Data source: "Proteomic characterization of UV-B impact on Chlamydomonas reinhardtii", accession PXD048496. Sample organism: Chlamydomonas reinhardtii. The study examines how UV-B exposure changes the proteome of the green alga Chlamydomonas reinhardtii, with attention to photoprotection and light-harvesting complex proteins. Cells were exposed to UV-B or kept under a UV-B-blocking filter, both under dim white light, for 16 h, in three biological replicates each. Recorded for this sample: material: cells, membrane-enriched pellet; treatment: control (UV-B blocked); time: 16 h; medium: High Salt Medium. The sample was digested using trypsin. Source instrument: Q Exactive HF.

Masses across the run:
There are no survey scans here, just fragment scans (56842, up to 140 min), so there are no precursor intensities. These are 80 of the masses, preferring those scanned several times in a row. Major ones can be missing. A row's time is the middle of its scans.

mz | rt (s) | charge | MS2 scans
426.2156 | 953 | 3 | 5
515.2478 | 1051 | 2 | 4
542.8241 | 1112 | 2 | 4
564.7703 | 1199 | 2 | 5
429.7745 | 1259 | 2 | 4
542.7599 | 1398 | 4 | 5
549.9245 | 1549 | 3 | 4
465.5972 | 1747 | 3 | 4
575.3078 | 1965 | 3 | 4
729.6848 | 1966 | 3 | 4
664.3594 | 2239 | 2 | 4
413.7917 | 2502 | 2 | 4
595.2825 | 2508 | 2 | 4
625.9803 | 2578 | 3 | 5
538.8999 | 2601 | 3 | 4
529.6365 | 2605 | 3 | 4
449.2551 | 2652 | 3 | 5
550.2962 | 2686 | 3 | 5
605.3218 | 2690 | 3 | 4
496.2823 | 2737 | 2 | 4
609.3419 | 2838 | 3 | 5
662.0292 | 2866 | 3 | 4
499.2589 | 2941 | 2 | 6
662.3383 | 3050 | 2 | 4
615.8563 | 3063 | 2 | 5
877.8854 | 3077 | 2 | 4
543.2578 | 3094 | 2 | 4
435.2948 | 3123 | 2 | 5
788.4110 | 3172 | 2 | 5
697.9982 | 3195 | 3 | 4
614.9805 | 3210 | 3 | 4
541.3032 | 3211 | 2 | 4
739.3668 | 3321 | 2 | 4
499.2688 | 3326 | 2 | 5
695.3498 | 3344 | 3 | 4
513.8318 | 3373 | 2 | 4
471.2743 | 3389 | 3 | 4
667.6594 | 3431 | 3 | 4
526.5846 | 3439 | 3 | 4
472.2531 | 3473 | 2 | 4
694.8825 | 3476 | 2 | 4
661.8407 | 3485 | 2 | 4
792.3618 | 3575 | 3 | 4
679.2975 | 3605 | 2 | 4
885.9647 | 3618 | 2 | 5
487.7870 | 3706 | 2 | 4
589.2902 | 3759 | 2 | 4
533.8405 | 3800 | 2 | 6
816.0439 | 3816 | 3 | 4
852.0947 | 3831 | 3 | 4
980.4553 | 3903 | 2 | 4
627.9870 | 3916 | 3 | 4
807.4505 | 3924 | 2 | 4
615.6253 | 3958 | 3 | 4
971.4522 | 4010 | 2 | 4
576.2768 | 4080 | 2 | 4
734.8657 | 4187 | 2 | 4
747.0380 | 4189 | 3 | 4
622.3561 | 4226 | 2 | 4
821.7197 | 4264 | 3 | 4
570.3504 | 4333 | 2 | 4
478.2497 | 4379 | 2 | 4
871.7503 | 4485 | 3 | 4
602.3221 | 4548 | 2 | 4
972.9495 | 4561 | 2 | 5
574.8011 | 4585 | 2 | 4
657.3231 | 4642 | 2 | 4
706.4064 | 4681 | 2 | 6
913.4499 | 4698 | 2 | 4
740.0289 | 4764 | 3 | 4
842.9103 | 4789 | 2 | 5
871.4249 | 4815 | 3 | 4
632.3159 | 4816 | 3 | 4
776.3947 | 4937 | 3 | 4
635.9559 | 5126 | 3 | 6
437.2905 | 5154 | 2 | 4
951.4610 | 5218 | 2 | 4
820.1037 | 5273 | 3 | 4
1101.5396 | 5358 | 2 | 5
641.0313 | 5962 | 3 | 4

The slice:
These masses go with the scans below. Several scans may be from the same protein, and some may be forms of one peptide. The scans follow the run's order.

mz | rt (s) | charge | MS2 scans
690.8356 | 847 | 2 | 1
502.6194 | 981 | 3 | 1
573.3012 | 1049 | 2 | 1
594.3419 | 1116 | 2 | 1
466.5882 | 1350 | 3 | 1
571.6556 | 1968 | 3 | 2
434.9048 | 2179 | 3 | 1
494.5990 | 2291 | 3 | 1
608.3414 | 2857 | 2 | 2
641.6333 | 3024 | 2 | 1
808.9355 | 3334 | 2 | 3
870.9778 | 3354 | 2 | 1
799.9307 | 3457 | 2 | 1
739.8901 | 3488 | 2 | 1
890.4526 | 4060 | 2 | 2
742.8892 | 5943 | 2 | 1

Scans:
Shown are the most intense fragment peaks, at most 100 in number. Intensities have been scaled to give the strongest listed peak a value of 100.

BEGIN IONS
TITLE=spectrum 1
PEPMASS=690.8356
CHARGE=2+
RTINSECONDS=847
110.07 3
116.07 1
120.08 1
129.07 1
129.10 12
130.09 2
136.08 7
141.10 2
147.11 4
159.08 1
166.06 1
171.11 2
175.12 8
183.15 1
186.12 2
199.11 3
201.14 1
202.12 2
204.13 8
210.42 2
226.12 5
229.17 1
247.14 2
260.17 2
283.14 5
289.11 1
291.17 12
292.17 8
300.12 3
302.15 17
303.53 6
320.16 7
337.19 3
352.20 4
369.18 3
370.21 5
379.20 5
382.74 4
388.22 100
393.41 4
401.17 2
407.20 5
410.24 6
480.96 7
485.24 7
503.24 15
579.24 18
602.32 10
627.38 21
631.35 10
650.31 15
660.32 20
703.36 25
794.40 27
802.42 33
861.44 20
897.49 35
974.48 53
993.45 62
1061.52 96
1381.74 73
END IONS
What it could be:
* [+27.9949]-KYSGDVTVDPSGK | 85%
Annotation:
129.10: a1
130.09: y1-17
136.08: immonium Y
147.11: y1
186.12: y2-18
204.13: y2
291.17: y3
292.17: a2
302.15: b2-18
320.16: b2
370.21: y4-18
379.20: a3
388.22: y4
407.20: b3
485.24: y5-18
503.24: y5
579.24: b5
602.32: y6
703.36: y7
802.42: y8
974.48: y10
993.45: b9
1061.52: y11

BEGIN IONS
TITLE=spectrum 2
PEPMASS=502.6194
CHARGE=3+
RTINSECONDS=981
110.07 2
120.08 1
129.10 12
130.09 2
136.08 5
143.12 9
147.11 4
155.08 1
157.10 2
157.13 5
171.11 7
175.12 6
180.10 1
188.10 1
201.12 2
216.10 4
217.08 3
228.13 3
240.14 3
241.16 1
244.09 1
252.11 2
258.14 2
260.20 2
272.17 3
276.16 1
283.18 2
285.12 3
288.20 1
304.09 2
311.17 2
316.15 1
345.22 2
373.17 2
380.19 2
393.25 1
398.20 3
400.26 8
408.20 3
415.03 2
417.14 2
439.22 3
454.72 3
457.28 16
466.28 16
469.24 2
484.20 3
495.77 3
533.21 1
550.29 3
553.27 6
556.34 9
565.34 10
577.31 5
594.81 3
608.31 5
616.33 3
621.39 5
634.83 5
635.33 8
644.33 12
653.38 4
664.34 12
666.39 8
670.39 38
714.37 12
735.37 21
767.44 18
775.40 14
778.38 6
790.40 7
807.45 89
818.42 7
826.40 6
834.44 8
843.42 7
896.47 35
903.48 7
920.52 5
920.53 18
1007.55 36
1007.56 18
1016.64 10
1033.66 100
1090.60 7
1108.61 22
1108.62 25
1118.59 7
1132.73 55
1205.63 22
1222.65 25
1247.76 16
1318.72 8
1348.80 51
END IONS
What it could be:
* VAINTSIHNVGPGVK | 99%
Annotation:
110.07: immonium H
129.10: y1-18
130.09: y1-17
143.12: a2
147.11: y1
171.11: b2
311.17: internal VGPG
400.26: y4
457.28: y5
495.77: y10-17^2+
556.34: y6
670.39: y7
807.45: y8
920.53: y9
1007.56: y10
1090.60: y11-18
1108.61: y11
1205.63: y12-17
1222.65: y12
1318.72: y13-17

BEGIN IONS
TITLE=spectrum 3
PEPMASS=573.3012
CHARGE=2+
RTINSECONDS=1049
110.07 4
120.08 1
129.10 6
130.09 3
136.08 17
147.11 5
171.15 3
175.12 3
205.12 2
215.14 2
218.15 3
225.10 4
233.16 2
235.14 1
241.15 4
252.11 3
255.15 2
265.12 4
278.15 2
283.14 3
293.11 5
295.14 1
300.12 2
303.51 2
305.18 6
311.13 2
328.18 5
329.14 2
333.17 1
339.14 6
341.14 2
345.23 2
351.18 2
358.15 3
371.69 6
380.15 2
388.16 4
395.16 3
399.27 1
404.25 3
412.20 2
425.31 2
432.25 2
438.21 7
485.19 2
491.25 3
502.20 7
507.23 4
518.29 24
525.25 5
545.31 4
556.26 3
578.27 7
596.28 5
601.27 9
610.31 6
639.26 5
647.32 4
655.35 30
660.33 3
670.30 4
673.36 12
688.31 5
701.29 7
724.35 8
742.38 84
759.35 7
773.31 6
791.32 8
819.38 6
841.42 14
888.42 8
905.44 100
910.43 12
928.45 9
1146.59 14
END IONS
What it could be:
* [+27.9949]-LVYSHNVSAK | 85%
Annotation:
110.07: immonium H
129.10: y1-18
130.09: y1-17
136.08: immonium Y
147.11: y1
218.15: y2
225.10: internal SH
241.15: b2
252.11: internal HN
305.18: y3
328.18: y6^2+
339.14: internal SHN
351.18: internal HNV
371.69: y7^2+
388.16: internal YSH
404.25: y4
438.21: internal SHNV
491.25: b4
502.20: internal YSHN
518.29: y5
655.35: y6
742.38: y7
841.42: b7
888.42: y8-17
905.44: y8
910.43: b8-18
928.45: b8

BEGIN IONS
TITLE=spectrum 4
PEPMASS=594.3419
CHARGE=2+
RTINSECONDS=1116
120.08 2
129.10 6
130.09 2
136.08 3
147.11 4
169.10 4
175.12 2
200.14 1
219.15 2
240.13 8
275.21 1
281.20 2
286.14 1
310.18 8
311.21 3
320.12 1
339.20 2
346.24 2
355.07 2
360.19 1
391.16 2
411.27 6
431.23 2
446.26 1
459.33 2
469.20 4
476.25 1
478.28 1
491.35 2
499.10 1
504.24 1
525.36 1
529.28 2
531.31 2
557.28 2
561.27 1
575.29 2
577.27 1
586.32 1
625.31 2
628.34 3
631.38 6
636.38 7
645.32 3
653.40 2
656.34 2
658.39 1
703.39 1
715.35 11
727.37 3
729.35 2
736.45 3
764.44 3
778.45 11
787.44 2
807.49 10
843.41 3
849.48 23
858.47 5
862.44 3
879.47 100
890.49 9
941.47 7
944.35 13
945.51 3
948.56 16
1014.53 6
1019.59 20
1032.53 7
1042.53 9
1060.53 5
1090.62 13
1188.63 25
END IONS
What it could be:
* PAAVAFGDIAKK | 99%
Annotation:
120.08: immonium F
129.10: y1-18
130.09: y1-17
147.11: y1
169.10: b2
240.13: b3
275.21: y2
286.14: internal GDI
311.21: a4
320.12: internal FGD
339.20: b4
346.24: y3
391.16: internal AFGD
459.33: y4
631.38: y6
729.35: b8
778.45: y7
849.48: y8
948.56: y9
1019.59: y10
1090.62: y11

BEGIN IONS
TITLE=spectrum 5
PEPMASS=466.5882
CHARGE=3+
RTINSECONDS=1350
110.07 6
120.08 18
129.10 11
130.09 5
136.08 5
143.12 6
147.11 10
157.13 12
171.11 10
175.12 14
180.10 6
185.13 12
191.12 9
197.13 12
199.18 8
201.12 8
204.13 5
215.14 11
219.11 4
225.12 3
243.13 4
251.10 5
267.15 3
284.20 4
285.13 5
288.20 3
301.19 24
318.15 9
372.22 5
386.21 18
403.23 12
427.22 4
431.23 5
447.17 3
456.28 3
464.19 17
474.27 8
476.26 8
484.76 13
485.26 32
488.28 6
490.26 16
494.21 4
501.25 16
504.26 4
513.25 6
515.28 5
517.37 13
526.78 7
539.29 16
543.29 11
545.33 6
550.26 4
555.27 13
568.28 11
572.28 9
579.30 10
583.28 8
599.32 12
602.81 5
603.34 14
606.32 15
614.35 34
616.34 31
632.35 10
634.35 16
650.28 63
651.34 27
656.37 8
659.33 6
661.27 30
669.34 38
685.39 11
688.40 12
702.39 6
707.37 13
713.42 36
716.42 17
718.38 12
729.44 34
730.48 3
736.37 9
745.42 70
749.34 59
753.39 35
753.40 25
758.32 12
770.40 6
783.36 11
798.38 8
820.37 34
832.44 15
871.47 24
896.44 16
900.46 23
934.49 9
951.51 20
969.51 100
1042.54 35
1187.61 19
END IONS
What it could be:
* ELIAAFHQNNIK | 90%
Annotation:
110.07: immonium H
120.08: immonium F
129.10: y1-18
130.09: y1-17
147.11: y1
215.14: a2
225.12: b2-18
243.13: b2
488.28: y4
504.26: b9-17^2+
513.25: y9-17^2+
599.32: y5-17
616.34: y5
736.37: y6-17
753.40: y6
900.46: y7
1042.54: y9
Probable co-eluting peptide: IGIM[+15.9949]PGYIHTPGK, charge 3, m/z 467.25; its peaks: b2 171.11, y2 204.13, b3 284.20, y3 301.19, b4 431.23, y5 539.29, y9 969.51

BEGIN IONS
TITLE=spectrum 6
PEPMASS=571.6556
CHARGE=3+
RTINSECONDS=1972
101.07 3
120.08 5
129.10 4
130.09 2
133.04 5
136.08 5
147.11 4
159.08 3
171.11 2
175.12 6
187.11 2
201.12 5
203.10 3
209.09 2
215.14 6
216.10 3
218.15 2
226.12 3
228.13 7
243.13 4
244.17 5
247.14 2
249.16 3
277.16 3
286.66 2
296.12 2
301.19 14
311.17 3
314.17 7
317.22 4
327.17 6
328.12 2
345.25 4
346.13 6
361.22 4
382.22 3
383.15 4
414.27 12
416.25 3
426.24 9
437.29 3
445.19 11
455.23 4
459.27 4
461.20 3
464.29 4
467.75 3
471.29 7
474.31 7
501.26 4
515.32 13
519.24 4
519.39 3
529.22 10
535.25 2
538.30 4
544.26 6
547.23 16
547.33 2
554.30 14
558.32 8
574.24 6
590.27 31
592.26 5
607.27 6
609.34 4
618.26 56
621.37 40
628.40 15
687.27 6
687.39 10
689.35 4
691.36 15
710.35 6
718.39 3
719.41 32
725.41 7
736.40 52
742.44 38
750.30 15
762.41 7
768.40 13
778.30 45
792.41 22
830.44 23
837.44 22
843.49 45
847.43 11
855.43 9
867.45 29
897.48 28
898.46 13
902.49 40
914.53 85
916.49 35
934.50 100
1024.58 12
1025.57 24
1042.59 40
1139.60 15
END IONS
What it could be:
* VTGSVQVQATNLTLGPK | 99%
Annotation:
101.07: immonium Q
129.10: y1-18
130.09: y1-17
147.11: y1
201.12: b2
244.17: y2
249.16: y5-18^2+
301.19: y3
327.17: b4-18
414.27: y4
426.24: b5-18
515.32: y5
554.30: b6-18
628.40: y6
719.41: y14-18^2+
742.44: y7
843.49: y8
914.53: y9
1024.58: y10-18
1025.57: y10-17
1042.59: y10
Probable co-eluting peptide: RC[+57.0215]ETAC[+57.0215]PTDFLSVR, charge 3, m/z 571.27; its peaks: y1 175.12, y3 361.22, y4 474.31, b5 618.26, y5 621.37, y6 736.40, b6 778.30, y7 837.44, y8 934.50

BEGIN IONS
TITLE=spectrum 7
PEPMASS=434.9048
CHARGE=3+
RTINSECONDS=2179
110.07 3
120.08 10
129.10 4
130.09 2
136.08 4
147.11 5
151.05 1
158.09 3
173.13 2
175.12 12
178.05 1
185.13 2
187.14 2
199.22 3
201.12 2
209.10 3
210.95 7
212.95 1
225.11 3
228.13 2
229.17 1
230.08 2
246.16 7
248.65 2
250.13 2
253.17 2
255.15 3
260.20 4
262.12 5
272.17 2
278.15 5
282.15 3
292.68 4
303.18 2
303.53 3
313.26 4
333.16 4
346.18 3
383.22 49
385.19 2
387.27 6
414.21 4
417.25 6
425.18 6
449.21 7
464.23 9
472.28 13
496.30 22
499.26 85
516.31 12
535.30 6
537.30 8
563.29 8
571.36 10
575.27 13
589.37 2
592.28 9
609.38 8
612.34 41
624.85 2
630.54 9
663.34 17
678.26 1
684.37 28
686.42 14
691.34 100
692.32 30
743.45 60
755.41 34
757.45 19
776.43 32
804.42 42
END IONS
What it could be:
* IRNDIVQWMK | 99%
Annotation:
129.10: y1-18
130.09: y1-17
147.11: y1
250.13: b4^2+
253.17: b2-17
278.15: y2
346.18: y5^2+
464.23: y3
499.26: b4
575.27: y4-17
592.28: y4
612.34: b5
Probable co-eluting peptide: YRELELIHAR, charge 3, m/z 433.91; its peaks: y1 175.12, y2 246.16, y3 383.22, b3 449.21, y4 496.30, y5 609.38, b5 691.34, b6 804.42

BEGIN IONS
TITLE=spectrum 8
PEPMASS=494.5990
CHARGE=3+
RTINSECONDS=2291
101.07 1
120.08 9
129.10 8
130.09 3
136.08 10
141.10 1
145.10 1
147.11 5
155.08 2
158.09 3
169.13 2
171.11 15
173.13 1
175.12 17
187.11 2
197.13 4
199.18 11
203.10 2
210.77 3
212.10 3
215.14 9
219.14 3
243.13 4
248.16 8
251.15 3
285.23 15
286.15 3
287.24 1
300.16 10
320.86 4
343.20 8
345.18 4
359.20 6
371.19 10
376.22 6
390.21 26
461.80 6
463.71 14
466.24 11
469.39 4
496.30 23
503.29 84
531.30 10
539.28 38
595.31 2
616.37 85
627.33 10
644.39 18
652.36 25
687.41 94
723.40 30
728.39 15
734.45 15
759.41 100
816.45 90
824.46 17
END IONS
What it could be:
* LESSGALTALYQTK | 99%
Annotation:
101.07: immonium Q
129.10: y1-18
130.09: y1-17
136.08: immonium Y
147.11: y1
215.14: a2
243.13: b2
248.16: y2
359.20: y3-17
376.22: y3
539.28: y4
652.36: y5
723.40: y6
824.46: y7
Probable co-eluting peptide: GLEAILSQR, charge 2, m/z 493.78; its peaks: b2 171.11, y1 175.12, b3 300.16, b4 371.19, y3 390.21, y4 503.29, y5 616.37, y6 687.41

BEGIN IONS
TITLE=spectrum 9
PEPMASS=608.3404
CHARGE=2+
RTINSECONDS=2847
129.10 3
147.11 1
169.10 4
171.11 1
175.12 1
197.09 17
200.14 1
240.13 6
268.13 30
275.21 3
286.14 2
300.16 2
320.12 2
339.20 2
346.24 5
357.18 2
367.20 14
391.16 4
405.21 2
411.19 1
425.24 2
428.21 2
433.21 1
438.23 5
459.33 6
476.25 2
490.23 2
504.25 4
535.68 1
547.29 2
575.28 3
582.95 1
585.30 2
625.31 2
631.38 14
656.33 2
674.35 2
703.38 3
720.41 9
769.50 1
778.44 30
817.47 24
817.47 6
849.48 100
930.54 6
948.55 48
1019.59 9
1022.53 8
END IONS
Against scan 4, this peptide measures about 28.00 Da heavier. Recurring here: scan 4's y2, y3, y4, y6, y7, y8, y9 and y10. Moved by the same mass: that scan's b2 to 197.09, b3 to 268.13, b4 to 367.20.
What it could be:
* [+27.9949]-PAAVAFGDIAKK | 85%
Annotation:
129.10: y1-18
147.11: y1
169.10: a2
171.11: internal AV
197.09: b2
200.14: internal AK
240.13: a3
268.13: b3
275.21: y2
286.14: internal GDI
300.16: internal DIA
320.12: internal FGD
339.20: a4
346.24: y3
357.18: internal GDIA
367.20: b4
391.16: internal AFGD
425.24: y8^2+
433.21: internal FGDI
438.23: b5
459.33: y4
585.30: b6
631.38: y6
778.44: y7
849.48: y8
930.54: y9-18
948.55: y9
1019.59: y10

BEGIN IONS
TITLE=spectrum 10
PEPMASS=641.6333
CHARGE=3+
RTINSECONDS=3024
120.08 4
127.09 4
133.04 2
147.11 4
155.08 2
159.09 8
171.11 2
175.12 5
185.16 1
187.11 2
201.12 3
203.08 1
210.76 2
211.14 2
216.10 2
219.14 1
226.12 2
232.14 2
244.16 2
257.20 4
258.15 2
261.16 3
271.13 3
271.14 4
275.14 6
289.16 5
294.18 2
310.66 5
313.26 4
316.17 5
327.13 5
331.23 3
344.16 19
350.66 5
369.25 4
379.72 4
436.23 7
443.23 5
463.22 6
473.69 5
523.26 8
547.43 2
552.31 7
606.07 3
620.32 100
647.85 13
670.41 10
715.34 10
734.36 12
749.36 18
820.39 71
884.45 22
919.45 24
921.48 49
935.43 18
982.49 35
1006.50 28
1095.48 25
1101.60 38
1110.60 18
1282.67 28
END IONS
What it could be:
* LAWDASAIC[+57.0215]SNNPSFGGR | 99%
Annotation:
120.08: immonium F
133.04: immonium C(cam)
159.09: immonium W
175.12: y1
232.14: y2
289.16: y3
310.66: y6^2+
436.23: y4
523.26: y5
620.32: y6
715.34: b7
734.36: y7
935.43: y9
1095.48: y10

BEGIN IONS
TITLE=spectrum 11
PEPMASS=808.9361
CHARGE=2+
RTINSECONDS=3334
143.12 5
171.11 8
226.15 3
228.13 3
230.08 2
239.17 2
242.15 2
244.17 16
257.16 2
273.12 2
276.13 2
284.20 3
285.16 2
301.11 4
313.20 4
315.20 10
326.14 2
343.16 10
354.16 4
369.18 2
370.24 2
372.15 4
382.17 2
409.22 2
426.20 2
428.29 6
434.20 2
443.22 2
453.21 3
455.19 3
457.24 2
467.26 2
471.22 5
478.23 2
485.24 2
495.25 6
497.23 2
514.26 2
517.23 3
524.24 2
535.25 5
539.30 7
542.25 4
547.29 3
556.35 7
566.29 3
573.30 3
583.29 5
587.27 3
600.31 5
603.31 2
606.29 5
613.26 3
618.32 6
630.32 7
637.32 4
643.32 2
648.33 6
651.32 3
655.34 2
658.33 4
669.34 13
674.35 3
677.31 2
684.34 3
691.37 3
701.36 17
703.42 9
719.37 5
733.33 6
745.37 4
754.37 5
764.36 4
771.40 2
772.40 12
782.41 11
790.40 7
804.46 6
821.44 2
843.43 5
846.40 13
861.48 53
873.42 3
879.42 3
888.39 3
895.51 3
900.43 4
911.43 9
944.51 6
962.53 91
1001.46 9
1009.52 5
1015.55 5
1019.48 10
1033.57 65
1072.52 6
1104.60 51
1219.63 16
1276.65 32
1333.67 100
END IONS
What it could be:
* GLLGGDAATGTFQLAPK | 99%
Annotation:
143.12: a2
171.11: b2
226.15: y2-18
228.13: internal LGG
230.08: internal GGD
242.15: internal QL
244.17: y2
276.13: internal FQ
284.20: b3
301.11: internal GGDA
315.20: y3
343.16: internal LGGD
428.29: y4
434.20: internal GTFQ
495.25: b6-18
566.29: b7-18
630.32: y13-17^2+
655.34: b8
703.42: y6
804.46: y7
861.48: y8
944.51: y9-18
962.53: y9
1015.55: y10-18
1033.57: y10
1104.60: y11
1219.63: y12
1276.65: y13
1333.67: y14

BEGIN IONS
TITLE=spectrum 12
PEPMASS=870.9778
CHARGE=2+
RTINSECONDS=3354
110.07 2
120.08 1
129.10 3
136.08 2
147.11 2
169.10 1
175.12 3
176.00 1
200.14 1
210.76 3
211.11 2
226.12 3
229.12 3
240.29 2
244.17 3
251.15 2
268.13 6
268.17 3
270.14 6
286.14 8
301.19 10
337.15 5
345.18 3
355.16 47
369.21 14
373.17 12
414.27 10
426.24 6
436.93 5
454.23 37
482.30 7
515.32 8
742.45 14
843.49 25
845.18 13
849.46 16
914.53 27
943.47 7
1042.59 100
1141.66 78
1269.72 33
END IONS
Compared with scan 6, the neutral mass is about 28.00 Da heavier. Shared peaks include scan 6's y2, y3, y4, y5, y7, y8, y9 and y10. Shifted by that mass: that scan's b2 to 229.12.
What it could be:
* [+27.9949]-VTGSVQVQATNLTLGPK | 90%
Annotation:
129.10: y1-18
147.11: y1
211.11: b2-18
229.12: b2
244.17: y2
268.13: b3-18
268.17: internal LGP
286.14: b3
301.19: y3
345.18: a4
355.16: b4-18
369.21: internal TLGP
373.17: b4
414.27: y4
454.23: b5-18
515.32: y5
742.45: y7
843.49: y8
914.53: y9
1042.59: y10
1141.66: y11
1269.72: y12

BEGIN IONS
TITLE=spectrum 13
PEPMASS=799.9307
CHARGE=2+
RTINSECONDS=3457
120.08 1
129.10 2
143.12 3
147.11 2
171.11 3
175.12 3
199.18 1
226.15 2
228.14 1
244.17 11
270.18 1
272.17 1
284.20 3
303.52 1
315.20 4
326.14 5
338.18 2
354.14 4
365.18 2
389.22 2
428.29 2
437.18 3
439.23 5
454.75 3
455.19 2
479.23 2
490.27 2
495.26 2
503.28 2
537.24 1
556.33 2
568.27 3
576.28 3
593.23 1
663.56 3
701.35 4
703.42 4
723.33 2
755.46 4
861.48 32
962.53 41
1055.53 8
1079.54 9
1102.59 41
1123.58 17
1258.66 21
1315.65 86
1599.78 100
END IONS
Against scan 11, the neutral mass is about 18.01 Da lighter. The peaks in common include scan 11's b2, b3, y2, y3, y4, y6, y8 and y9. Moved by the same mass: that scan's y13 to 1258.66, y14 to 1315.65.
What it could be:
* GLLGGD[-18.0106]AATGTFQLAPK | 85%
Annotation:
120.08: immonium F
129.10: y1-18
143.12: a2
147.11: y1
171.11: b2
226.15: y2-18
228.14: internal LGG
244.17: y2
284.20: b3
315.20: y3
389.22: internal FQL
428.29: y4
490.27: internal TFQL
495.26: b6
703.42: y6
861.48: y8
962.53: y9
1258.66: y13
1315.65: y14

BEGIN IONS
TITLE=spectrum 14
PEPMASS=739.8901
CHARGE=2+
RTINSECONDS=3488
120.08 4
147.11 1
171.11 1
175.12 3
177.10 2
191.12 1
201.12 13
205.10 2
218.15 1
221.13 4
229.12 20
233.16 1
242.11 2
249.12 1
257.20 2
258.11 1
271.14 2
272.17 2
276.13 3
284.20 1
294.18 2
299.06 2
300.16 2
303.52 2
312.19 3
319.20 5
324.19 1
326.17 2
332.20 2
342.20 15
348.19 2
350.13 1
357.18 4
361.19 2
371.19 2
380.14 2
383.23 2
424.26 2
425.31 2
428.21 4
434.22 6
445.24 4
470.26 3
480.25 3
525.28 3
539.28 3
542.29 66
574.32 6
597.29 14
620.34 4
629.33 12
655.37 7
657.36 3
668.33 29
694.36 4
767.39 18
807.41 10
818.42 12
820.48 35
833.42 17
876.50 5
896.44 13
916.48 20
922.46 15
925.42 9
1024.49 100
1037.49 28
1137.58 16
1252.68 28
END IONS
What it could be:
* DILLGAEVAYDTAK | 99%
Annotation:
147.11: y1
171.11: internal LG
201.12: a2
218.15: y2
229.12: b2
258.11: internal GAE
284.20: internal LLG
300.16: internal AEV
319.20: y3
324.19: b3-18
342.20: b3
350.13: internal AYD
357.18: internal GAEV
371.19: internal LGAE
380.14: internal YDT
434.22: y4
597.29: y5
668.33: y6
767.39: y7
896.44: y8
1024.49: y10
1137.58: y11

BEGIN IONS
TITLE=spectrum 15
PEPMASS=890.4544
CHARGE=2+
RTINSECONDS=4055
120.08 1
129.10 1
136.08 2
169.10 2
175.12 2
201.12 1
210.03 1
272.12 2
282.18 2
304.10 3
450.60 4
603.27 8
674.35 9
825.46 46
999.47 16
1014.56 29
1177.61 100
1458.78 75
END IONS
What it could be:
* SSM[+15.9949]PAIYGIVAAAEVER | 90%
Annotation:
136.08: immonium Y
169.10: internal PA
175.12: y1
304.10: b3-18
674.35: y6
1014.56: y10
1458.78: y14

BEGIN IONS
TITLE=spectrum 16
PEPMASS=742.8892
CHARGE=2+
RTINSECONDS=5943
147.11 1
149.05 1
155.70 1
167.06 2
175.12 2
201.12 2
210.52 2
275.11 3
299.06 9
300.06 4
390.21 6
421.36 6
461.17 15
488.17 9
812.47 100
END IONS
What it could be:
* [-17.0265]-QYADLVPGLADLAR | 65%
Annotation:
175.12: y1
275.11: b2
461.17: b4
812.47: y8

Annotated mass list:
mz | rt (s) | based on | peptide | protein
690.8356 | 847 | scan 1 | [+27.9949]-KYSGDVTVDPSGK | Uncharacterized protein (A8HPF4)
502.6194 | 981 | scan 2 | VAINTSIHNVGPGVK | Uncharacterized protein (A8HPF4)
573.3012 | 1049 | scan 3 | [+27.9949]-LVYSHNVSAK | Uncharacterized protein (A8HPF4)
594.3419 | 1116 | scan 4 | PAAVAFGDIAKK | Uncharacterized protein (A8HPF4)
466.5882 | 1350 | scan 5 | ELIAAFHQNNIK | Alpha-amylase (A0A2K3DGK5)
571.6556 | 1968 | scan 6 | VTGSVQVQATNLTLGPK | Uncharacterized protein (A8HPF4)
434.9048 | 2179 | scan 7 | IRNDIVQWMK | Alpha-amylase (A0A2K3DGK5)
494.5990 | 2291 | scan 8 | LESSGALTALYQTK | Uncharacterized protein (A8HPF4)
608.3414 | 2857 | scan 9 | [+27.9949]-PAAVAFGDIAKK | Uncharacterized protein (A8HPF4)
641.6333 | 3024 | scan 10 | LAWDASAIC[+57.0215]SNNPSFGGR | Alpha-amylase (A0A2K3DGK5)
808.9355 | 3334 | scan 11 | GLLGGDAATGTFQLAPK | Uncharacterized protein (A8HPF4)
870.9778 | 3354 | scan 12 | [+27.9949]-VTGSVQVQATNLTLGPK | Uncharacterized protein (A8HPF4)
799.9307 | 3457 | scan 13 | GLLGGD[-18.0106]AATGTFQLAPK | Uncharacterized protein (A8HPF4)
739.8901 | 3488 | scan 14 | DILLGAEVAYDTAK | Uncharacterized protein (A8HPF4)
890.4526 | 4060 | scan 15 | SSM[+15.9949]PAIYGIVAAAEVER | Alpha-amylase (A0A2K3DGK5)
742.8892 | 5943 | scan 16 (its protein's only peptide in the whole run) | [-17.0265]-QYADLVPGLADLAR (uncertain) | Dynein light chain roadblock (A8IY95), if the peptide is right (rests on one peptide)

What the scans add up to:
- Scans 1, 2, 3, 4, 6, 8, 9, 11, 12, 13 and 14: 8 peptides of Uncharacterized protein (CHLRE_01g013700v5, A8HPF4). These scans cover residues 2-13, 16-32, 70-97, 146-159, 191-200, 236-249 and 256-272 of its 280 residues.
- Scans 5, 7, 10 and 15: 4 peptides of Alpha-amylase (CHLRE_08g362450v5, A0A2K3DGK5). These scans cover residues 173-189, 375-386, 414-431 and 453-462 of its 706 residues.